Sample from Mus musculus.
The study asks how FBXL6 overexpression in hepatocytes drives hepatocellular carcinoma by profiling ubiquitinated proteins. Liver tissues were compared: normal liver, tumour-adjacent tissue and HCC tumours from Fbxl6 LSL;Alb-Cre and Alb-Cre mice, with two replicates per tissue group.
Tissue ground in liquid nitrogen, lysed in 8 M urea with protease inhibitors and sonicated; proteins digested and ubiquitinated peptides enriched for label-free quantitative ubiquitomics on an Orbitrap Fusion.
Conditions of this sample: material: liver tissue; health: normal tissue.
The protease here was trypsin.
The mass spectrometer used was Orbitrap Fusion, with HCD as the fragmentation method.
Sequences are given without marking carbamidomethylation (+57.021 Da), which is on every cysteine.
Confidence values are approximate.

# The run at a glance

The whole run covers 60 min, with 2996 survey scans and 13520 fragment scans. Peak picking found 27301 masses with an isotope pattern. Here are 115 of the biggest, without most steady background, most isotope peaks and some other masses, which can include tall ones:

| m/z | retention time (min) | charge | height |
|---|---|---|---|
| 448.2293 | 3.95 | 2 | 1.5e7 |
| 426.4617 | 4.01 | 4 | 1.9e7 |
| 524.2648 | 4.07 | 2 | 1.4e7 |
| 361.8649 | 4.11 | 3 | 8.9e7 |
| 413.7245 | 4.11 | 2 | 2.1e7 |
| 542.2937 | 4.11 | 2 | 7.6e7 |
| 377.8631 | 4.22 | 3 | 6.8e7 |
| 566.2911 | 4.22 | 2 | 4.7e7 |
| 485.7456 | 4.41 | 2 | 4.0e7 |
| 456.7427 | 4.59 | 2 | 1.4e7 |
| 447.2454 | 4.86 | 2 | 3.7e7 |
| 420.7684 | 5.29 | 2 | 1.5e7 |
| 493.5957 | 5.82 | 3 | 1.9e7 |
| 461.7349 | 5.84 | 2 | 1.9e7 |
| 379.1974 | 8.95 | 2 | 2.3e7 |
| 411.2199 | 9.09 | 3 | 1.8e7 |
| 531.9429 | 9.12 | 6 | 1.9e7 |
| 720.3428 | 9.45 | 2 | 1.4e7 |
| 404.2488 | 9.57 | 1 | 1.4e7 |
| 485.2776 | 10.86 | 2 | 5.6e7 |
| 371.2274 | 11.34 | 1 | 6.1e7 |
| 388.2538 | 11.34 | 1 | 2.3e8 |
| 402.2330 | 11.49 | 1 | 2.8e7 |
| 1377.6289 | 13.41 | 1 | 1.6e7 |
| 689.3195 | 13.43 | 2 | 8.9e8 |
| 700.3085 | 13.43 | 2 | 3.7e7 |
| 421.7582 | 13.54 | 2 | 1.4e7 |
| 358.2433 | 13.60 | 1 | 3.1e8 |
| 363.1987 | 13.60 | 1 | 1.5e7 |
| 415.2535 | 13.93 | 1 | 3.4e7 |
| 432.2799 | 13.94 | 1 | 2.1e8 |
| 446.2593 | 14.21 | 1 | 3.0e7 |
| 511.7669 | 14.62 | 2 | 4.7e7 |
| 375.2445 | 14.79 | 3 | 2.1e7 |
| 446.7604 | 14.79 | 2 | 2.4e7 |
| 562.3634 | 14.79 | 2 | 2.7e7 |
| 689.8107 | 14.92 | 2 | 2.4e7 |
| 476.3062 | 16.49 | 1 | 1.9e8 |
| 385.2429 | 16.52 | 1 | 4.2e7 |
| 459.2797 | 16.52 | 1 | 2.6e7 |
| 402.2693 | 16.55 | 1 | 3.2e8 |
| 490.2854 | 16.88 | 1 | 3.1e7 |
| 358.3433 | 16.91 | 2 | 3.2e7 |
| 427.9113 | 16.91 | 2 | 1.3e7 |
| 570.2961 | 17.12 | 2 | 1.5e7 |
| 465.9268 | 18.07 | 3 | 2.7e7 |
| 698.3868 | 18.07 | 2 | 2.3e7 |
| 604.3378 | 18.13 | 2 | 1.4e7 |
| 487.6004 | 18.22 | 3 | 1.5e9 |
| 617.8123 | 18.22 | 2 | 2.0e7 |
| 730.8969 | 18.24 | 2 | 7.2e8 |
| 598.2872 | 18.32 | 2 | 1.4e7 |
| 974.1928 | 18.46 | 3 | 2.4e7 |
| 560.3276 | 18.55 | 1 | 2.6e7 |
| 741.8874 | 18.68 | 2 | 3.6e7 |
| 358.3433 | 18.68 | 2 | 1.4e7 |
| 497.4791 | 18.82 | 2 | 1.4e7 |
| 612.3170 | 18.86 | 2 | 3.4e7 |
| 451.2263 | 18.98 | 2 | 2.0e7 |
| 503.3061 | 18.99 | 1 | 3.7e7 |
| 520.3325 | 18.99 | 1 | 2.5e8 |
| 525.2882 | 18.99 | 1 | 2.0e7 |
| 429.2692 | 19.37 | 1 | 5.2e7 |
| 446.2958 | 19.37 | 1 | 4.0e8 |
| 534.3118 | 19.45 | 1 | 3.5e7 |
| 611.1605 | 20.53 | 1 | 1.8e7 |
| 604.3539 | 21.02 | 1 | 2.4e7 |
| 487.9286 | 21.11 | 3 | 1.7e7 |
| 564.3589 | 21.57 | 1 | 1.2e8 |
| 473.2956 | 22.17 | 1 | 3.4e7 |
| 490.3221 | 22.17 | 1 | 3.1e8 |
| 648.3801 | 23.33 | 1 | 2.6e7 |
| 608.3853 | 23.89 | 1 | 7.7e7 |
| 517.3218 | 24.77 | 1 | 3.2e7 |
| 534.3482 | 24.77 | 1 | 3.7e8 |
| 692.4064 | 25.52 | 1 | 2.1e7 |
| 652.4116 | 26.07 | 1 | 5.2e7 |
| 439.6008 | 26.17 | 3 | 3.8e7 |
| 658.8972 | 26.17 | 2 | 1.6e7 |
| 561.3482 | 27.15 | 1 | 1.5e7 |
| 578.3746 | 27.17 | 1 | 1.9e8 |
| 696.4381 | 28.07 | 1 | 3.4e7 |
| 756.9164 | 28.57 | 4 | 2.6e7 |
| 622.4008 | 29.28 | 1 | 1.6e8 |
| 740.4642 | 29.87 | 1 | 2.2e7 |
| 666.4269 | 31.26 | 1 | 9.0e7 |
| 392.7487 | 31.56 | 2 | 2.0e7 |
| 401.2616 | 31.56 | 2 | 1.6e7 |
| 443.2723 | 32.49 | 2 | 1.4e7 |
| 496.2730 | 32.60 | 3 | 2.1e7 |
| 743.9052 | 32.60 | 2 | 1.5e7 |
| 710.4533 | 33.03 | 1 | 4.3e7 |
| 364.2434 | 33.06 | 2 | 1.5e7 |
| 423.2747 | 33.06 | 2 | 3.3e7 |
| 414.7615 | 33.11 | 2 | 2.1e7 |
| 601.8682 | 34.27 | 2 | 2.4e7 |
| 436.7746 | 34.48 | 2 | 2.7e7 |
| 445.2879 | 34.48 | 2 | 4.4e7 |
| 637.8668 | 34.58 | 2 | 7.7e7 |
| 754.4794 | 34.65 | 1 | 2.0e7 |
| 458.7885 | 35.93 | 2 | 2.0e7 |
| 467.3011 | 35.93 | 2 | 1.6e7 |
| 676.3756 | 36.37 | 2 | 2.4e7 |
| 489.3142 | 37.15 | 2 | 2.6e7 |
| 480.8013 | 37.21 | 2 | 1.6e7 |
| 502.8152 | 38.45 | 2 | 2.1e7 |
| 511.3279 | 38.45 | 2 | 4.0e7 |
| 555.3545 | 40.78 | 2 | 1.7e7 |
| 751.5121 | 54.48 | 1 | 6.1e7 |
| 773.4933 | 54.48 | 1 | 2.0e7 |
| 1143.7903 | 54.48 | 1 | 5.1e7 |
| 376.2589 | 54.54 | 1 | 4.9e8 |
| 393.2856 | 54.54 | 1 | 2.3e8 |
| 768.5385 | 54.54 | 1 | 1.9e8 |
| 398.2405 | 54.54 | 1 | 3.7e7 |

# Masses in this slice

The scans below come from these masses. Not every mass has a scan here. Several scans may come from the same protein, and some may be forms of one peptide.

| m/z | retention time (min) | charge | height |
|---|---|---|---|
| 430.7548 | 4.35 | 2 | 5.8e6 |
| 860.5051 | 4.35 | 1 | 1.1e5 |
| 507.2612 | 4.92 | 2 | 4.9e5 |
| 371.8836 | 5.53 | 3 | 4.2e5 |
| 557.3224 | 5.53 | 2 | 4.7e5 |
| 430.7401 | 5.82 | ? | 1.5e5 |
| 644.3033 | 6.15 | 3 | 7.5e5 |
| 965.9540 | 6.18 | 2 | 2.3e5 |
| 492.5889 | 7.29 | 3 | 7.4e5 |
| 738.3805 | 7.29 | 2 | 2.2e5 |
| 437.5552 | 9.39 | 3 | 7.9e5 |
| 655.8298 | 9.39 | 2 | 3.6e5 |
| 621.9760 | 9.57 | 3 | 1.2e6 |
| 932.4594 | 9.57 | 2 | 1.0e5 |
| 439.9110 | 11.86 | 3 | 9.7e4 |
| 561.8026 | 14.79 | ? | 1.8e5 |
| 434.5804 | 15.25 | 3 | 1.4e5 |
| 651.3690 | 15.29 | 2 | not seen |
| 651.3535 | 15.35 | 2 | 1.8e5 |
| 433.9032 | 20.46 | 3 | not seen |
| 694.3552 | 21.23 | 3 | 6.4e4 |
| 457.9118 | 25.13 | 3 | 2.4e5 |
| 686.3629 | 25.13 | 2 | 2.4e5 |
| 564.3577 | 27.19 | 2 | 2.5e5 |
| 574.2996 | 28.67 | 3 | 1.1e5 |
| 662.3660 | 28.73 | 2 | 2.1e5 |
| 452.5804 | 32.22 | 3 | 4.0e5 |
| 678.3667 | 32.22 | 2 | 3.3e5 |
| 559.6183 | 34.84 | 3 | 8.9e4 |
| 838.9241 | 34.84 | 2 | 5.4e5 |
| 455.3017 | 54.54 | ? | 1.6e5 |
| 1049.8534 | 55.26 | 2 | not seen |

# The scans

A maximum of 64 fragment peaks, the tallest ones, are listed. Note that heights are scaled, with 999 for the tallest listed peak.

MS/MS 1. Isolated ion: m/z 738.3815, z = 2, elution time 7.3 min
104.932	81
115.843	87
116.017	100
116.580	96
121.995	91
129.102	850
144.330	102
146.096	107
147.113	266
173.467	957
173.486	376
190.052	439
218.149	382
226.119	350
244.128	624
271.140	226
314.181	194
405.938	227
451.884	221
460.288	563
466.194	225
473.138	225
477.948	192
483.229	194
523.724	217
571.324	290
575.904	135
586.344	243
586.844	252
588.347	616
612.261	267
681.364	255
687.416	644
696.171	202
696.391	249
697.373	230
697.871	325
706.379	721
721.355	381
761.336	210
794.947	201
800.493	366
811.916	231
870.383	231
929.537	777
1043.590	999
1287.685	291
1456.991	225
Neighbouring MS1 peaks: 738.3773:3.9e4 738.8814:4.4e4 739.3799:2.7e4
Best candidate: [+42.0106]-M[+15.9949]DKNELVQK[+114.0429]AK
Certainty: very strong, 99%
Matched peaks: y1-H2O (129.102), y1 (147.113), b1 (190.052), y2 (218.149), y3 (460.288), y4-NH3 (571.324), y9²⁺ (586.344), y9²⁺ isotope (586.844), y4 (588.347), b5-CH4SO (612.261), y5 (687.416), precursor-CH4SO²⁺ (706.379), y6 (800.493), y7 (929.537), y8 (1043.590)

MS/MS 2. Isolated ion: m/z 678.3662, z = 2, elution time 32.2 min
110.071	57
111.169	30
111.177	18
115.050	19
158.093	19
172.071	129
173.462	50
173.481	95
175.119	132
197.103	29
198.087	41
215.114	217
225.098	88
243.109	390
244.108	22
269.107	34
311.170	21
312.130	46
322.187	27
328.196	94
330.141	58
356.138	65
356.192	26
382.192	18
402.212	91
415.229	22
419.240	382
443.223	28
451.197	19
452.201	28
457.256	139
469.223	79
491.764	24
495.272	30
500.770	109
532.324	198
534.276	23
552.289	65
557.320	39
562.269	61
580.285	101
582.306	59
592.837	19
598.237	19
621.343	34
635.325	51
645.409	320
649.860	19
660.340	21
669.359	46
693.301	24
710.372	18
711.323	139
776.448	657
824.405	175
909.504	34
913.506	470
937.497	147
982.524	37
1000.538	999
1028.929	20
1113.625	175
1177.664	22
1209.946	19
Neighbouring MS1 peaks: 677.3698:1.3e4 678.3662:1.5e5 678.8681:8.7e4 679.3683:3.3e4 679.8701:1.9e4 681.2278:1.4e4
Best candidate: GGGAISHMLLPFR
Certainty: very strong, 99%
Matched peaks: H immonium (110.071), b2 (115.050), y1-NH3 (158.093), b3 (172.071), y1 (175.119), a4 (215.114), b4-H2O (225.098), b4 (243.109), int HM (269.107), y2 (322.187), a5 (328.196), int SHM (356.138), b5 (356.192), int HML (382.192), y3-NH3 (402.212), a6 (415.229), y3 (419.240), b6 (443.223), y7²⁺ (457.256), int ISHM (469.223), y8-H2O²⁺ (491.764), int HMLL (495.272), y8²⁺ (500.770), y4 (532.324), a7 (552.289), y9²⁺ (557.320), b7-H2O (562.269), b7 (580.285), b12-H2O²⁺ (582.306), y10²⁺ (592.837), y11²⁺ (621.343), y5 (645.409), y12²⁺ (649.860), precursor-H2O²⁺ (669.359), b8 (711.323), y6 (776.448), b9 (824.405), y7 (913.506), b10 (937.497), y8-H2O (982.524), y8 (1000.538), y9 (1113.625)

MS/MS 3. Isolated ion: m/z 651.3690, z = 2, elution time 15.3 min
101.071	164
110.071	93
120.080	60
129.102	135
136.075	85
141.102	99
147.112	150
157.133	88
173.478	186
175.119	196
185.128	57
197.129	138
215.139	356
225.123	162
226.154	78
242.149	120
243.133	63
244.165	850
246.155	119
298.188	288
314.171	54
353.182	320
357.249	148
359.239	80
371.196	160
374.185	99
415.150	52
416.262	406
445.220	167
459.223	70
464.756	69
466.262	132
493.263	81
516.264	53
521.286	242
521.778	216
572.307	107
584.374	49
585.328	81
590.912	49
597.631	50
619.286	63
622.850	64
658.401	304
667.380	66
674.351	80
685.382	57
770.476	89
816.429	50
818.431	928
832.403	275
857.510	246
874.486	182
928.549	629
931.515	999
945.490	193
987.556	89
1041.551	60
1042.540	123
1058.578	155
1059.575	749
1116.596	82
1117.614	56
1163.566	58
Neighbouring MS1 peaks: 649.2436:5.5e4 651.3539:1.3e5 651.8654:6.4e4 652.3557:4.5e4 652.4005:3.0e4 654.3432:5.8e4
Best candidate: K[+114.0429]MASSVNILPK
Certainty: very strong, 99%
Matched peaks: y1-H2O (129.102), y1 (147.112), y2-H2O (226.154), y2 (244.165), y3 (357.249), b2 (374.185), b3 (445.220), y10-H2O²⁺ (521.286), y10-NH3²⁺ (521.778), y5 (584.374), b5 (619.286), y7 (770.476), b7 (832.403), y8 (857.510), y9 (928.549), b8 (945.490), b9-NH3 (1041.551), b9 (1058.578), y10 (1059.575)

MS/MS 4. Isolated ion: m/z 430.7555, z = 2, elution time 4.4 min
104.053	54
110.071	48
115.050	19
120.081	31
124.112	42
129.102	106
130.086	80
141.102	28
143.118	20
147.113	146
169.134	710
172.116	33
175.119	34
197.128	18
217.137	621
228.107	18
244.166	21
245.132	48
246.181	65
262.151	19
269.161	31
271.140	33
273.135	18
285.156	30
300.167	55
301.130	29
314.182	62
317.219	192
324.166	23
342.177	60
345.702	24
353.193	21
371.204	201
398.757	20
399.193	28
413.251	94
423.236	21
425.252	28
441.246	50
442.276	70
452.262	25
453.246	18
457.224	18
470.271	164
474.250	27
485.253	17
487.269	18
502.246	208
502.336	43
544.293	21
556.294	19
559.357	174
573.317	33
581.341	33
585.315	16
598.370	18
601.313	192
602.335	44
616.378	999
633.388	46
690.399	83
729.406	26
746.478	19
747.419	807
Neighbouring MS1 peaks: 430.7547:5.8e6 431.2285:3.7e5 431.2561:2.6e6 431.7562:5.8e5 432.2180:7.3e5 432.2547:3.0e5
Best candidate: IMGK[+114.0429]AVK
Certainty: very strong, 99%
Matched peaks: M immonium (104.053), y1-H2O (129.102), y1-NH3 (130.086), y1 (147.113), a2 (217.137), b2 (245.132), y2 (246.181), int GK[+114.0429] (300.167), int K[+114.0429]A (314.182), y3 (317.219), int GK[+114.0429]A (371.204), int K[+114.0429]AV (413.251), int GK[+114.0429]AV (470.271), int MGK[+114.0429]A (502.246), b4 (544.293), y4 (559.357), y5 (616.378), y6 (747.419)

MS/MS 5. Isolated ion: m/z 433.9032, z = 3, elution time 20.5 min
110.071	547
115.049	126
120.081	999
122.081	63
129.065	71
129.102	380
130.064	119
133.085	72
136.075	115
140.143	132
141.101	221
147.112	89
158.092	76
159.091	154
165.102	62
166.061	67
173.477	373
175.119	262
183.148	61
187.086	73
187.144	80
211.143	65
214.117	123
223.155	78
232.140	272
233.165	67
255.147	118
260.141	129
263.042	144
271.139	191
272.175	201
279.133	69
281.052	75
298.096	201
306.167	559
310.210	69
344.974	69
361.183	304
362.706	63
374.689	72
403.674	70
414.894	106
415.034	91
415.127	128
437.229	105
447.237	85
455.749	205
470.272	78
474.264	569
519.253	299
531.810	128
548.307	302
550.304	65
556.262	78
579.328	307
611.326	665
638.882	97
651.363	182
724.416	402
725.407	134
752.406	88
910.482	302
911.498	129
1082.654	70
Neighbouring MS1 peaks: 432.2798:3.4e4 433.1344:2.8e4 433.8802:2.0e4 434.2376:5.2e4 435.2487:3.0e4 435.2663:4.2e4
Best candidate: FK[+114.0429]WIHIEGR
Certainty: very strong, 99%
Matched peaks: H immonium (110.071), F immonium (120.081), y1-NH3 (158.092), W immonium (159.091), y1 (175.119), y2 (232.140), y5²⁺ (306.167), y3 (361.183), y6²⁺ (362.706), int WIH (437.229), y7-NH3²⁺ (447.237), y7²⁺ (455.749), y4 (474.264), y5 (611.326), y6 (724.416), y7 (910.482)

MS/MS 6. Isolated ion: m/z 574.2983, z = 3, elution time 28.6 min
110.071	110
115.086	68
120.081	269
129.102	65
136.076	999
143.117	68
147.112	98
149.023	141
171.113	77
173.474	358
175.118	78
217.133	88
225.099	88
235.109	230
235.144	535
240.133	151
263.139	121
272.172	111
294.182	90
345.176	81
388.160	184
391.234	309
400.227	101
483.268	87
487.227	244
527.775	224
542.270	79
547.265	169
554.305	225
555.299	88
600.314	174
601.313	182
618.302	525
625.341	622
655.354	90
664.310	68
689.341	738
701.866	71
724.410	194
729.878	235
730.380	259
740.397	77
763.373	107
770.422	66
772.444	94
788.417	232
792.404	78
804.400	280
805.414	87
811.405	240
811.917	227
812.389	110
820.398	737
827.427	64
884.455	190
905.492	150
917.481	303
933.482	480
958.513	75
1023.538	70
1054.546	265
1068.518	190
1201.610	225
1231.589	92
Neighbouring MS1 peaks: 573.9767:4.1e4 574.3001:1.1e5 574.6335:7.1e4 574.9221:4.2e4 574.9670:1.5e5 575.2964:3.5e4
Best candidate: unidentified

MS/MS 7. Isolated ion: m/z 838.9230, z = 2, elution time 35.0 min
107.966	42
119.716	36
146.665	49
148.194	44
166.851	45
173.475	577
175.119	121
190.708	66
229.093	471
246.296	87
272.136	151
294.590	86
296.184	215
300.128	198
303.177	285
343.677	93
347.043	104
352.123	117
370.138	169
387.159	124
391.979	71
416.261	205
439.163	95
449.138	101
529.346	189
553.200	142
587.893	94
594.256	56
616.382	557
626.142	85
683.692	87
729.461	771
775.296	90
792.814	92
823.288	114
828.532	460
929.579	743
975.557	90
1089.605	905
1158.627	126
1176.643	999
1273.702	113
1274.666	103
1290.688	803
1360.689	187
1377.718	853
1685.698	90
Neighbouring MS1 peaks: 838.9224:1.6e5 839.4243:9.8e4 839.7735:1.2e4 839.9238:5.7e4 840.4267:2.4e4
Best candidate: GGNASNSCTVLSLLGAR
Certainty: very strong, 99%
Matched peaks: y1 (175.119), b3 (229.093), a4 (272.136), b4 (300.128), y3 (303.177), b5-NH3 (370.138), b5 (387.159), y4 (416.261), y5 (529.346), y6 (616.382), y7 (729.461), y8 (828.532), y9 (929.579), y10 (1089.605), y11-H2O (1158.627), y11 (1176.643), y12 (1290.688), y13-NH3 (1360.689), y13 (1377.718)

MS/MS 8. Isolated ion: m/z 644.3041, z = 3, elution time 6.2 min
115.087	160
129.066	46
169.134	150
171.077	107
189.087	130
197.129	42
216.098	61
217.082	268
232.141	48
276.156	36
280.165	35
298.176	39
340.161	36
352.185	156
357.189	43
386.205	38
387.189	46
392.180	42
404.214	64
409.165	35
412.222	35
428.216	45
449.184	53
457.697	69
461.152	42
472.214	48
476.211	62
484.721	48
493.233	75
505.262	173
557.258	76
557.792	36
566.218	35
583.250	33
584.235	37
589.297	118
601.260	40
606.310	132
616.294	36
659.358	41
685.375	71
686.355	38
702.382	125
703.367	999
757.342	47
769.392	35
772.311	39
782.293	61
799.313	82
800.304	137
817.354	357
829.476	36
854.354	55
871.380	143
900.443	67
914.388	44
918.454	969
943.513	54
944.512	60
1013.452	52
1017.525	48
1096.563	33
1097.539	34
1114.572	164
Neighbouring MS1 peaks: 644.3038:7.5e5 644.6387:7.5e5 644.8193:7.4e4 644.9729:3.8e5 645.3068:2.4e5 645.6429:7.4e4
Best candidate: TDEDK[+114.0429]NPVTNPTTQEK
Certainty: very strong, 99%
Matched peaks: int PV-CO (169.134), a2 (189.087), int PV (197.129), int TN (216.098), b2 (217.082), y2 (276.156), int PVT-H2O (280.165), int PVT (298.176), y6²⁺ (352.185), int K[+114.0429]N (357.189), y3-H2O (386.205), y3-NH3 (387.189), y3 (404.214), int NPVT (412.222), int PTTQ (428.216), b7-NH3²⁺ (449.184), b7²⁺ (457.697), b4 (461.152), int DK[+114.0429]N (472.214), y4 (505.262), int PTTQE (557.258), y10²⁺ (557.792), int EDK[+114.0429]N (601.260), y5 (606.310), y6 (703.367), b6-NH3 (800.304), y8-H2O (900.443), b7 (914.388), y8 (918.454), b8 (1013.452), y9 (1017.525), y10-H2O (1096.563), y10-NH3 (1097.539), y10 (1114.572)

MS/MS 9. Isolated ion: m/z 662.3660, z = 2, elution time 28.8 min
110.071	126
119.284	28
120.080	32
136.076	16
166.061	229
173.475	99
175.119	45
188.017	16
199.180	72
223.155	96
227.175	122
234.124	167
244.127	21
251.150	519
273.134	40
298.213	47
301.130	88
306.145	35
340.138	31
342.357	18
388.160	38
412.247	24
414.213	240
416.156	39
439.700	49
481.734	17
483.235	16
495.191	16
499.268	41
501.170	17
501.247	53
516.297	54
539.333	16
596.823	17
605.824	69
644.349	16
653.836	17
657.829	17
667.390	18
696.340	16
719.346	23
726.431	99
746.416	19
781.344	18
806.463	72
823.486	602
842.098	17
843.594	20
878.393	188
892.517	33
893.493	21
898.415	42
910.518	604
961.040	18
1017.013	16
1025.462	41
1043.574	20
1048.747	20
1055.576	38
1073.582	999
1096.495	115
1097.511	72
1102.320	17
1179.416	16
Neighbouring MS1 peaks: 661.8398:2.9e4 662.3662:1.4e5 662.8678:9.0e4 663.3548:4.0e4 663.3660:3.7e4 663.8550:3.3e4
Best candidate: IHYSPPLPMLR
Certainty: very strong, 99%
Matched peaks: H immonium (110.071), Y immonium (136.076), y1 (175.119), a2 (223.155), b2 (251.150), int HY-CO (273.134), int HY (301.130), int HYS (388.160), y7²⁺ (412.247), b3 (414.213), b4-H2O (483.235), y4-NH3 (499.268), b4 (501.247), y4 (516.297), y10-H2O²⁺ (596.823), y10²⁺ (605.824), y6 (726.431), y7-NH3 (806.463), y7 (823.486), y8-H2O (892.517), y8-NH3 (893.493), y8 (910.518), y9-H2O (1055.576), y9 (1073.582)

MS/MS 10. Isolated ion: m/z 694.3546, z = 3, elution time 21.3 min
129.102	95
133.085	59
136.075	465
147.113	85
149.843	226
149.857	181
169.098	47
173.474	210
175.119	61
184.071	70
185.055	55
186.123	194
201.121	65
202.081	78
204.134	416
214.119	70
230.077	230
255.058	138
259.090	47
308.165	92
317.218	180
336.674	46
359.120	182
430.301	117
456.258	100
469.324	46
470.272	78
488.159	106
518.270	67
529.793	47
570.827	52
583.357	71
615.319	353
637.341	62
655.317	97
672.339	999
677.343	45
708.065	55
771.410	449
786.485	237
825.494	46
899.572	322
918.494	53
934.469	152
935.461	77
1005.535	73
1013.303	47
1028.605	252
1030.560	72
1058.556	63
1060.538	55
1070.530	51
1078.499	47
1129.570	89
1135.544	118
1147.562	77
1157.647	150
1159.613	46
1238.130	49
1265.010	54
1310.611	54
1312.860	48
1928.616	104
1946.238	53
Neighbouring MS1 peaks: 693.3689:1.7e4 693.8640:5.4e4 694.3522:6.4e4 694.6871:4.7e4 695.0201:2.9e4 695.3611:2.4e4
Best candidate: NVK[+114.0429]YVDLGGSYVGPTQNR
Certainty: very strong, 99%
Matched peaks: Y immonium (136.075), y1 (175.119), int GGS-H2O (184.071), a2 (186.123), int GGS (202.081), b2 (214.119), y5²⁺ (308.165), y6²⁺ (336.674), b3 (456.258), y4 (518.270), y5 (615.319), y6-NH3 (655.317), y6 (672.339), y7 (771.410), y8 (934.469), b9 (1060.538), b10-H2O (1129.570), y11 (1135.544), b10 (1147.562)

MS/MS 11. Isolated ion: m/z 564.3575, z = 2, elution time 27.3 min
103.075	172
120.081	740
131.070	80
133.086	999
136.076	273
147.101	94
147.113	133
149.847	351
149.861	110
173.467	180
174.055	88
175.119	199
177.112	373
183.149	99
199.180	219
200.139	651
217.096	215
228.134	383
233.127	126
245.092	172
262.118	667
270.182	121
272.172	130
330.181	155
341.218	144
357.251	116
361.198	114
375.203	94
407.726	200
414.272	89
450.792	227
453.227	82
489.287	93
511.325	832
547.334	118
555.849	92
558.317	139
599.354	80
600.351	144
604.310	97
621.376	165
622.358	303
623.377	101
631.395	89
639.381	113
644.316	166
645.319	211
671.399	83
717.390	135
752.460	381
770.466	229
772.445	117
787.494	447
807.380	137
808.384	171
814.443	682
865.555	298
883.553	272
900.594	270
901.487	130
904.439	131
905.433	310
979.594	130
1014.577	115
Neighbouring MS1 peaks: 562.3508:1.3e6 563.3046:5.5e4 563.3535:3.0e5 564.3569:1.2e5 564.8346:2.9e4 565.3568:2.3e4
Best candidate: NIIFLVRPR
Certainty: weak, 45%
Matched peaks: F immonium (120.081), y1 (175.119), a2 (200.139), b2 (228.134), y2 (272.172), b3 (341.218), y7²⁺ (450.792), y6-NH3 (770.466), y6 (787.494), y7-NH3 (883.553)
Probable second peptide in the scan: FNIIQPGPIK/2 at m/z 563.83, with y1 (147.113), b2 (262.118), y3 (357.251), b3 (375.203), y4 (414.272), y5 (511.325), y6 (639.381), y8 (865.555), y9 (979.594)

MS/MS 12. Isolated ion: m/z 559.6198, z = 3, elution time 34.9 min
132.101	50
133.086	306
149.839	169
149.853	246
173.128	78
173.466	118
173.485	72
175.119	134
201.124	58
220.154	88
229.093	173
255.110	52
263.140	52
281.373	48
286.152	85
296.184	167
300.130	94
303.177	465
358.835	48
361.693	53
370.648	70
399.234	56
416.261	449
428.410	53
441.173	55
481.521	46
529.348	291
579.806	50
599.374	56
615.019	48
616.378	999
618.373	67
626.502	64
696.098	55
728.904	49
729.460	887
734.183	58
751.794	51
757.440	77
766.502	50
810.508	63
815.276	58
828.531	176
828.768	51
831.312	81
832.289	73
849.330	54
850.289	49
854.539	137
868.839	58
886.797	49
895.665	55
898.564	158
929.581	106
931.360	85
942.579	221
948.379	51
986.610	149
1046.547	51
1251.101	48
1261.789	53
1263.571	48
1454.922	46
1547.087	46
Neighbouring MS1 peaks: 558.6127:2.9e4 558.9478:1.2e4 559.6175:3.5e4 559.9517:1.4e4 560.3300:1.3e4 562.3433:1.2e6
The same neutral mass as scan 7, at another charge and at about the same time. Recurring here: that scan's y1, y3, y4, y5, y6, y7, y8 and y9.
Best candidate: GGNASNSCTVLSLLGAR
Certainty: very strong, 99%
Matched peaks: int TV-CO (173.128), y1 (175.119), int TV (201.124), b3 (229.093), y3-NH3 (286.152), b4 (300.130), y3 (303.177), y4-NH3 (399.234), y4 (416.261), y5 (529.348), y6 (616.378), y7 (729.460), y8 (828.531), b9-H2O (831.312), b9-NH3 (832.289), y9 (929.581), b10-NH3 (931.360), b10 (948.379)

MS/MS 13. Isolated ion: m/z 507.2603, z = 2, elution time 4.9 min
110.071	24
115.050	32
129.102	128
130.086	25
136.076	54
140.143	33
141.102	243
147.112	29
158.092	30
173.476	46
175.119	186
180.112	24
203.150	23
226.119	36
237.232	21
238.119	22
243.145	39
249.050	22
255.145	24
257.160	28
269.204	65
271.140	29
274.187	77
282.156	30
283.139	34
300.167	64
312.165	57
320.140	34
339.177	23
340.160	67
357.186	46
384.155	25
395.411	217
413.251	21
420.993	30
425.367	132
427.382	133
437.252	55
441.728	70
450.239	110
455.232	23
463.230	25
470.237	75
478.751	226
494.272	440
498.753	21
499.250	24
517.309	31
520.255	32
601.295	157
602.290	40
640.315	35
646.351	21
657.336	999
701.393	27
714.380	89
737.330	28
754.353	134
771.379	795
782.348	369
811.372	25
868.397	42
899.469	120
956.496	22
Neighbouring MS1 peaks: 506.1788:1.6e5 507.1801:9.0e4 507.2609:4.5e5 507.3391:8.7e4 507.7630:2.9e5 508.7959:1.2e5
Best candidate: K[+114.0429]NYGYVR
Certainty: very strong, 99%
Matched peaks: Y immonium (136.076), y1-NH3 (158.092), y1 (175.119), y2-NH3 (257.160), y2 (274.187), b2-H2O (339.177), b2-NH3 (340.160), b2 (357.186), int YGY (384.155), y3 (437.252), y4 (494.272), precursor-NH3²⁺ (498.753), b3 (520.255), y5-NH3 (640.315), y5 (657.336), y6-NH3 (754.353), y6 (771.379)

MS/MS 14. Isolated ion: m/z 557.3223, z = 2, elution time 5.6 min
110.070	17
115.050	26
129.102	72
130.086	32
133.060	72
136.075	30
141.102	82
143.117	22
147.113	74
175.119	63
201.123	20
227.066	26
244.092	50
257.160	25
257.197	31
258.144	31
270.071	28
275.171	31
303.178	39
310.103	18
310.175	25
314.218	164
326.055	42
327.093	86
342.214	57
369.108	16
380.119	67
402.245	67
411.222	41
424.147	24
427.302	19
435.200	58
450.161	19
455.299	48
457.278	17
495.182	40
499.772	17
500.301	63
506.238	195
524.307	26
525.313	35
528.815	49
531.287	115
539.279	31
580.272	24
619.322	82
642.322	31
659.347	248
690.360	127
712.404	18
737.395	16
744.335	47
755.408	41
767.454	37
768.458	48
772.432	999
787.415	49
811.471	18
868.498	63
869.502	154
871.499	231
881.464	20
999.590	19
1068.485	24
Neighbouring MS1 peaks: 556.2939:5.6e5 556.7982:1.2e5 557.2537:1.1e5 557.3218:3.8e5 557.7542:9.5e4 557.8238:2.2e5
Best candidate: K[+114.0429]VLQEVQR
Certainty: very strong, 99%
Matched peaks: y1 (175.119), y2 (303.178), a2 (314.218), b2 (342.214), y3 (402.245), a3 (427.302), b3 (455.299), y4 (531.287), y5-NH3 (642.322), y5 (659.347), b5 (712.404), y6-NH3 (755.408), y6 (772.432), b6 (811.471), y7 (871.499)

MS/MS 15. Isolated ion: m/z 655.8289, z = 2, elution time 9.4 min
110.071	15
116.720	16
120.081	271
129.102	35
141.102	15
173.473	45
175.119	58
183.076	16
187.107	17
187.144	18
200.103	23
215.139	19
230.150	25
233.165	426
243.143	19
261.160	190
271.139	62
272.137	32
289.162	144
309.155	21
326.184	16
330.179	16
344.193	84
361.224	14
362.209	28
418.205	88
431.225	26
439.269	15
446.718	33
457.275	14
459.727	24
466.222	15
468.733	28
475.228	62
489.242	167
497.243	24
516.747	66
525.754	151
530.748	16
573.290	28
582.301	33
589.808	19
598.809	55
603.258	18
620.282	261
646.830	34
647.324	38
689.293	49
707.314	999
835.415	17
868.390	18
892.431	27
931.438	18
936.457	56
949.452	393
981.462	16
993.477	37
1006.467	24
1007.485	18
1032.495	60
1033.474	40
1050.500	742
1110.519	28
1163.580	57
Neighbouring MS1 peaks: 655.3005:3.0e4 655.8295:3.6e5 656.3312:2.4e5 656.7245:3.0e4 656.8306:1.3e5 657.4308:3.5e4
Best candidate: FLTK[+114.0429]SMAENR
Certainty: very strong, 99%
Matched peaks: F immonium (120.081), y1 (175.119), int LT-CO (187.144), int LT (215.139), a2 (233.165), b2 (261.160), y2-NH3 (272.137), y2 (289.162), int K[+114.0429]S (330.179), b3-H2O (344.193), b3 (362.209), y3 (418.205), int TK[+114.0429]S (431.225), int LTK[+114.0429]-H2O (439.269), int LTK[+114.0429] (457.275), y7-H2O²⁺ (466.222), y7²⁺ (475.228), y4 (489.242), y8-H2O²⁺ (516.747), y8²⁺ (525.754), y9-H2O²⁺ (573.290), y9²⁺ (582.301), y5-NH3 (603.258), y5 (620.282), precursor-H2O²⁺ (646.830), y6 (707.314), y7-H2O (931.438), y7 (949.452), y8-H2O (1032.495), y8-NH3 (1033.474), y8 (1050.500), y9 (1163.580)

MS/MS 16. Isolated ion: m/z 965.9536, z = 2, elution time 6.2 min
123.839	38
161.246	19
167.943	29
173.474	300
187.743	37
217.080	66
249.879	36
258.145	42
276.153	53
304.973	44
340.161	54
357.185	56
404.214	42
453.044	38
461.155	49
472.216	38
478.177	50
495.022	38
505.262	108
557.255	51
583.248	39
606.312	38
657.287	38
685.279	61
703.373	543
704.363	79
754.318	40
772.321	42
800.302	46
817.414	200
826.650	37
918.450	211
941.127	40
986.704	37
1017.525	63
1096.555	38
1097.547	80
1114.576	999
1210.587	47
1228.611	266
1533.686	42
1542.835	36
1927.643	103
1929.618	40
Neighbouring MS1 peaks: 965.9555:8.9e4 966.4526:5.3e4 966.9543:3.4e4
The same neutral mass as scan 8, at another charge and at about the same time. Recurring here: that scan's y2, y3, y4, y5, y6, y8, y9 and y10.
Best candidate: TDEDK[+114.0429]NPVTNPTTQEK
Certainty: very strong, 99%
Matched peaks: b2 (217.080), y2-H2O (258.145), y2 (276.153), y3 (404.214), b4 (461.155), int DK[+114.0429]N (472.216), y4 (505.262), int PTTQE (557.255), y5 (606.312), b5-H2O (685.279), y6 (703.373), b6-NH3 (800.302), y7 (817.414), y8 (918.450), y9 (1017.525), y10-H2O (1096.555), y10-NH3 (1097.547), y10 (1114.576), y11-H2O (1210.587), y11 (1228.611)

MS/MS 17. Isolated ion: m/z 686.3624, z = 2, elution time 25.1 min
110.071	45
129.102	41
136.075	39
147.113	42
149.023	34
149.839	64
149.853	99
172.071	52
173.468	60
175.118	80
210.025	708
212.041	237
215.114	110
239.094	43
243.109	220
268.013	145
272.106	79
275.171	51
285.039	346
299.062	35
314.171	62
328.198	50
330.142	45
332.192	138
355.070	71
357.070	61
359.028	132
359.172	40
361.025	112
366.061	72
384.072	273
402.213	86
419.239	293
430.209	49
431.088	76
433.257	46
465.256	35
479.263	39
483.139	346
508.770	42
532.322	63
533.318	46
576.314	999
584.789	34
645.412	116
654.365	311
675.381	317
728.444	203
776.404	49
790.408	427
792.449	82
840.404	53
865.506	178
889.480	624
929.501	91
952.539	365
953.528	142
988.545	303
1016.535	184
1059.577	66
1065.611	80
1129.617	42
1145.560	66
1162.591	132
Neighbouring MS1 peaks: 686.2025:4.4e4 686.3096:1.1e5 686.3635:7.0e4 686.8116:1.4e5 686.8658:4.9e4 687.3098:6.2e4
Compared with scan 2, the neutral mass is about 15.99 Da heavier. Recurring here: scan 2's b3, b4, y1, y3, y4 and y5. Moved by the same mass, divided by the ion's charge: scan 2's b9 to 840.404, y6 to 792.449, y7 to 929.501, y7²⁺ to 465.256, y8 to 1016.535.
Best candidate: GGGAISHM[+15.9949]LLPFR
Certainty: very strong, 99%
Matched peaks: H immonium (110.071), b3 (172.071), y1 (175.118), a4 (215.114), b4 (243.109), y3-NH3 (402.213), y3 (419.239), y7-CH4SO²⁺ (433.257), y7²⁺ (465.256), y8²⁺ (508.770), y4 (532.322), y5 (645.412), precursor-CH4SO²⁺ (654.365), y6-CH4SO (728.444), b9-CH4SO (776.404), y6 (792.449), b9 (840.404), y7-CH4SO (865.506), y7 (929.501), y8-CH4SO (952.539), y8 (1016.535), y9 (1129.617)

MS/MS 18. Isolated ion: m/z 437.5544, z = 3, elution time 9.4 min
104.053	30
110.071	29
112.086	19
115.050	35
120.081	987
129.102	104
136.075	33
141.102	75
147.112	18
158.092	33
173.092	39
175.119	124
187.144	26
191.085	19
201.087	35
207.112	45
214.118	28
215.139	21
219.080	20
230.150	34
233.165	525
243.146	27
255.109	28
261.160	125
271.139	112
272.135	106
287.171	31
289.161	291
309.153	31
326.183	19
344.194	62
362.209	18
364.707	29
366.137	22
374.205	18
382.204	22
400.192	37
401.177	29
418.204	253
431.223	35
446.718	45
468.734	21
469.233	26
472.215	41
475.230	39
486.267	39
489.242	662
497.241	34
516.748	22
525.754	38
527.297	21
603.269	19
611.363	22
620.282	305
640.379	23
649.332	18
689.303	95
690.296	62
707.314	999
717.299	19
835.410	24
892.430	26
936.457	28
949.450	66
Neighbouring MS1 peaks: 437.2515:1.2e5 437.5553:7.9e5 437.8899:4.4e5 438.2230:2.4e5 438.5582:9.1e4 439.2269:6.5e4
The same neutral mass as scan 15, in a different charge state and at about the same time. The peaks in common include that scan's y2, y3, y4, y5, y6, y7, y7²⁺ and y8²⁺.
Best candidate: FLTK[+114.0429]SMAENR
Certainty: very strong, 99%
Matched peaks: M immonium (104.053), R-NH3 immonium (112.086), F immonium (120.081), y1-NH3 (158.092), int AE-CO (173.092), y1 (175.119), int LT-CO (187.144), int SM-CO (191.085), int AE (201.087), int LT (215.139), int SM (219.080), a2 (233.165), b2 (261.160), y2-NH3 (272.135), y2 (289.161), b3-H2O (344.194), b3 (362.209), y3-H2O (400.192), y3-NH3 (401.177), y3 (418.204), int TK[+114.0429]S (431.223), y4-NH3 (472.215), y7²⁺ (475.230), y4 (489.242), y8-H2O²⁺ (516.748), y8²⁺ (525.754), y5 (620.282), y6-H2O (689.303), y6 (707.314), y7 (949.450)

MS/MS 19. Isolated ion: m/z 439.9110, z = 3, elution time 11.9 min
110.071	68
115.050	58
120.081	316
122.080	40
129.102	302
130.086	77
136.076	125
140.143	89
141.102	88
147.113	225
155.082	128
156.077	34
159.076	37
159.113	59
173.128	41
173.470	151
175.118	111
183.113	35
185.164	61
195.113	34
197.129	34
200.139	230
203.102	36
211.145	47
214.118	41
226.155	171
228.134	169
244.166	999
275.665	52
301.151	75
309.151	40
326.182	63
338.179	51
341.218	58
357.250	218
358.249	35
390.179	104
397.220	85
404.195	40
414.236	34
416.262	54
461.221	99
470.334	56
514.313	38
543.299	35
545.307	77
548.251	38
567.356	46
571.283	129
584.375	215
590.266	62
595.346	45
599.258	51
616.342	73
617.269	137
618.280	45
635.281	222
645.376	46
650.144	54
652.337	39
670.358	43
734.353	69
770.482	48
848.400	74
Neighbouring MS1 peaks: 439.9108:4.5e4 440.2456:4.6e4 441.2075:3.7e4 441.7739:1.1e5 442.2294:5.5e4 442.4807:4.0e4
Compared with scan 3, the neutral mass is about 15.99 Da heavier. The peaks in common include scan 3's y1, y2, y3, y5 and y7. Moved by the same mass: that scan's b2 to 390.179, b5 to 635.281, b7 to 848.400.
Best candidate: K[+114.0429]M[+15.9949]ASSVNILPK
Certainty: very strong, 99%
Matched peaks: y1-H2O (129.102), y1-NH3 (130.086), y1 (147.113), int AS (159.076), int NI-CO (200.139), int LP (211.145), int VN (214.118), y2-H2O (226.155), int NI (228.134), y2 (244.166), int SVN (301.151), b2-CH4SO (326.182), int NIL (341.218), y3 (357.250), b2 (390.179), b3-CH4SO (397.220), int SVNI (414.236), b3 (461.221), y4 (470.334), b4 (548.251), y5-NH3 (567.356), b5-CH4SO (571.283), y5 (584.375), b5-H2O (617.269), b5 (635.281), b6 (734.353), y7 (770.482), b7 (848.400)

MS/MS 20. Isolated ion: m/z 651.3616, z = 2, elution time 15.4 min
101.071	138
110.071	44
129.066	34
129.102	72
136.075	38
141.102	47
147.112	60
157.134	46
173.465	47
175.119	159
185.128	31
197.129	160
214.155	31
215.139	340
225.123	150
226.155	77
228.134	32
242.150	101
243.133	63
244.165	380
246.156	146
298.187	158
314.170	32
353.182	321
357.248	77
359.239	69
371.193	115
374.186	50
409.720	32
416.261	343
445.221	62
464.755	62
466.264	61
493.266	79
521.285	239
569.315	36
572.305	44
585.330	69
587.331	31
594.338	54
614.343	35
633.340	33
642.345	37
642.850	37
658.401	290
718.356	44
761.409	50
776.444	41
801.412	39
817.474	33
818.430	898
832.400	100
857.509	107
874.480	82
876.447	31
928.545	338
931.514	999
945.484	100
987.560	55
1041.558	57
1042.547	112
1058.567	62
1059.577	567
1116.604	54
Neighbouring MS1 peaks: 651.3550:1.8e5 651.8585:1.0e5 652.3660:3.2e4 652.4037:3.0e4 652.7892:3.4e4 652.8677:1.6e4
Same precursor as scan 3 and at about the same time. The peaks in common include scan 3's b8, b9, y1, y2, y3, y8, y9 and y10.
Best candidate: K[+114.0429]MASSVNILPK
Certainty: strong, 90%
Matched peaks: y1-H2O (129.102), y1 (147.112), y2-H2O (226.155), y2 (244.165), y3 (357.248), b2 (374.186), b3 (445.221), y10-H2O²⁺ (521.285), b10-H2O²⁺ (569.315), precursor-NH3²⁺ (642.850), b6 (718.356), b7 (832.400), y8 (857.509), y9 (928.545), b8 (945.484), y10-NH3 (1042.547), b9 (1058.567), y10 (1059.577)

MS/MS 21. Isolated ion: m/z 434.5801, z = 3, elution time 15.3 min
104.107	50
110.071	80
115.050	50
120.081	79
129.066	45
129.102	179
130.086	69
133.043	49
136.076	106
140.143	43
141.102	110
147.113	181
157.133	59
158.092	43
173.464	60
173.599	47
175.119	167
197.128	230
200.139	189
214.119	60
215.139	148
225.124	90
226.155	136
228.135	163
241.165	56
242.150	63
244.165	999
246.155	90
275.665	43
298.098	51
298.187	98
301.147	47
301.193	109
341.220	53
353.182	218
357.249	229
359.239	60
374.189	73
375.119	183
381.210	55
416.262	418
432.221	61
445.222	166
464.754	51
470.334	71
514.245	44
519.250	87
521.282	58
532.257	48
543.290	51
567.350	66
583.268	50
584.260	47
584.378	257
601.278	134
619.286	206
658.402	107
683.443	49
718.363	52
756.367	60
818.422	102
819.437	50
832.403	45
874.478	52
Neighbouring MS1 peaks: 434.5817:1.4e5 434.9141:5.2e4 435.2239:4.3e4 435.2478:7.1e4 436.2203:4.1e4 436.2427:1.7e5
Same neutral mass as scan 3, at another charge and at about the same time. Recurring here: scan 3's b2, b3, b5, b7, y1, y2, y3 and y5.
Best candidate: K[+114.0429]MASSVNILPK
Certainty: very strong, 99%
Matched peaks: y1-H2O (129.102), y1-NH3 (130.086), y1 (147.113), y2-H2O (226.155), y2 (244.165), b5-H2O²⁺ (301.147), int NIL (341.220), y3 (357.249), b2 (374.189), b3 (445.222), y4 (470.334), b4-H2O (514.245), b9-NH3²⁺ (521.282), b4 (532.257), y5-NH3 (567.350), y5 (584.378), b5-H2O (601.278), b5 (619.286), y6 (683.443), b6 (718.363), b7 (832.403)

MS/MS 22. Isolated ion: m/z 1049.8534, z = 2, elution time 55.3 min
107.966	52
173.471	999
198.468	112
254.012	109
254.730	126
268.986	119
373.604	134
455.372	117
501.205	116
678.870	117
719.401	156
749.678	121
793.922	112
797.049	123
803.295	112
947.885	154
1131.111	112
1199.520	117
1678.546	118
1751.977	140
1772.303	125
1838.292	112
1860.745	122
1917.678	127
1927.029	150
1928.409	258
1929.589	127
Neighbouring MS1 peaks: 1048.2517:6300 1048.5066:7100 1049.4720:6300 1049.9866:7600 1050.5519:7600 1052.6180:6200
Best candidate: not identified

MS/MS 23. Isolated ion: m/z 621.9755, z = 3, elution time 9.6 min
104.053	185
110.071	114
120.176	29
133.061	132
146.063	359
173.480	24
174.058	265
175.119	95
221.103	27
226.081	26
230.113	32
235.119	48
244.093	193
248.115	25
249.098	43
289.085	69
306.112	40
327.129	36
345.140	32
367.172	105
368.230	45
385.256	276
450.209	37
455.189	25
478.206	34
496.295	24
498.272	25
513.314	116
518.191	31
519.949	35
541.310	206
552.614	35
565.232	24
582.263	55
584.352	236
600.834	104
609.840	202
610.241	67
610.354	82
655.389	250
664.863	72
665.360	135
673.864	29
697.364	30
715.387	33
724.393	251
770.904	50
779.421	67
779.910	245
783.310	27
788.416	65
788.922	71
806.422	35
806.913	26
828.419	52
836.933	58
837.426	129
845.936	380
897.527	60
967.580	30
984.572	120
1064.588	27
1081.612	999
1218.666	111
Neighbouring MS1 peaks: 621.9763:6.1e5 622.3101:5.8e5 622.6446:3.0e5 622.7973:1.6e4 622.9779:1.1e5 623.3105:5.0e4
Best candidate: [+42.0106]-MDQTQHPSK[+114.0429]AAQPLR
Certainty: very strong, 99%
Matched peaks: M immonium (104.053), H immonium (110.071), a1 (146.063), b1 (174.058), y1 (175.119), int QT (230.113), int HP (235.119), int DQ (244.093), b2 (289.085), int DQT-H2O (327.129), int DQT (345.140), int TQH (367.172), y3-NH3 (368.230), y3 (385.256), int QHPS (450.209), y4 (513.314), b4 (518.191), y9²⁺ (541.310), y5 (584.352), y10-H2O²⁺ (600.834), y10²⁺ (609.840), y6 (655.389), y11-H2O²⁺ (664.863), y11-NH3²⁺ (665.360), y11²⁺ (673.864), int PSK[+114.0429]AAQ (697.364), y12-H2O²⁺ (715.387), y12²⁺ (724.393), y13-H2O²⁺ (779.421), y13-NH3²⁺ (779.910), b6 (783.310), y13²⁺ (788.416), y13²⁺ isotope (788.922), y14-H2O²⁺ (836.933), y14-NH3²⁺ (837.426), y14²⁺ (845.936), y7 (897.527), y9-NH3 (1064.588), y9 (1081.612), y10 (1218.666)

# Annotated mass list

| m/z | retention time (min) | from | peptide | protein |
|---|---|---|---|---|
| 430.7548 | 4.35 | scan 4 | IMGK[+114.0429]AVK | Tmt1b |
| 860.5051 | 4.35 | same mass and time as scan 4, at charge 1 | IMGK[+114.0429]AVK | Tmt1b |
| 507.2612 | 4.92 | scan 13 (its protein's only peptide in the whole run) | K[+114.0429]NYGYVR | Gpam (rests on one peptide) |
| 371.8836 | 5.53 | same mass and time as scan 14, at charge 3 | K[+114.0429]VLQEVQR | Tmt1b |
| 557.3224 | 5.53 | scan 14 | K[+114.0429]VLQEVQR | Tmt1b |
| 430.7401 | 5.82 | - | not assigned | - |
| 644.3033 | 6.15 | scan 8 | TDEDK[+114.0429]NPVTNPTTQEK | Slco1b2 |
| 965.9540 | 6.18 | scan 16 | TDEDK[+114.0429]NPVTNPTTQEK | Slco1b2 |
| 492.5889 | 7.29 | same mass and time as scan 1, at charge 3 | [+42.0106]-M[+15.9949]DKNELVQK[+114.0429]AK | Ywhaz |
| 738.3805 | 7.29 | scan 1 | [+42.0106]-M[+15.9949]DKNELVQK[+114.0429]AK | Ywhaz |
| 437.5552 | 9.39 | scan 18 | FLTK[+114.0429]SMAENR | Tmt1b |
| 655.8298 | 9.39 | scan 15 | FLTK[+114.0429]SMAENR | Tmt1b |
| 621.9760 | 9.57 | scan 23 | [+42.0106]-MDQTQHPSK[+114.0429]AAQPLR | Slco1b2 |
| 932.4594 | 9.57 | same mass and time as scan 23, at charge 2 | [+42.0106]-MDQTQHPSK[+114.0429]AAQPLR | Slco1b2 |
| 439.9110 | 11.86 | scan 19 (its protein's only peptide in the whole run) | K[+114.0429]M[+15.9949]ASSVNILPK | Cutal (rests on one peptide) |
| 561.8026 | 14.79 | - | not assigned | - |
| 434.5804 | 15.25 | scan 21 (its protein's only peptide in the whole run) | K[+114.0429]MASSVNILPK | Cutal (rests on one peptide) |
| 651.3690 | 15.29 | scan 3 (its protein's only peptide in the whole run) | K[+114.0429]MASSVNILPK | Cutal (rests on one peptide) |
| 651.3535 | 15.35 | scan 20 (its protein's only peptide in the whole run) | K[+114.0429]MASSVNILPK | Cutal (rests on one peptide) |
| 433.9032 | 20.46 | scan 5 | FK[+114.0429]WIHIEGR | Khk |
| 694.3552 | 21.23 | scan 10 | NVK[+114.0429]YVDLGGSYVGPTQNR | Maob |
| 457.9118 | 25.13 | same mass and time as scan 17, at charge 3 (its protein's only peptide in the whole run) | GGGAISHM[+15.9949]LLPFR | Sdr39u1 (rests on one peptide) |
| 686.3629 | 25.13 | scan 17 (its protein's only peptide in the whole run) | GGGAISHM[+15.9949]LLPFR | Sdr39u1 (rests on one peptide) |
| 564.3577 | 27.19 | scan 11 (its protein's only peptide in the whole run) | NIIFLVRPR (only a guess) | Vps33a, if the peptide is right (rests on one peptide) |
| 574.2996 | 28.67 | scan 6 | not assigned | - |
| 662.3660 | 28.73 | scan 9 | IHYSPPLPMLR | Maob |
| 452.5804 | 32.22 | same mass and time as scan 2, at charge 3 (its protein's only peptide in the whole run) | GGGAISHMLLPFR | Sdr39u1 (rests on one peptide) |
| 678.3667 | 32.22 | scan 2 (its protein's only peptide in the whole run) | GGGAISHMLLPFR | Sdr39u1 (rests on one peptide) |
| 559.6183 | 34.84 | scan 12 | GGNASNSCTVLSLLGAR | Khk |
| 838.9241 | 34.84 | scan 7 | GGNASNSCTVLSLLGAR | Khk |
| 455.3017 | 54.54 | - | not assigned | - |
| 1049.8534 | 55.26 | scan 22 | not assigned | - |

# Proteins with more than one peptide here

- Scans 4, 14, 15 and 18: 3 peptides of Thiol S-methyltransferase TMT1B (Tmt1b, Q9DD20). These scans cover residues 106-115, 155-162 and 238-244 of its 244 residues.
- Scans 5, 7 and 12: 2 peptides of Ketohexokinase (Khk, E9Q1Q9). These scans cover residues 40-56 and 178-186 of its 343 residues.
- Scans 8, 16 and 23: 2 peptides of Solute carrier organic anion transporter family member 1B2 (Slco1b2, Q9JJL3). These scans cover residues 1-15 and 296-311 of its 689 residues.
- Scans 9 and 10: 2 peptides of Amine oxidase [flavin-containing] B (Maob, Q8BW75). These scans cover residues 50-67 and 272-282 of its 520 residues.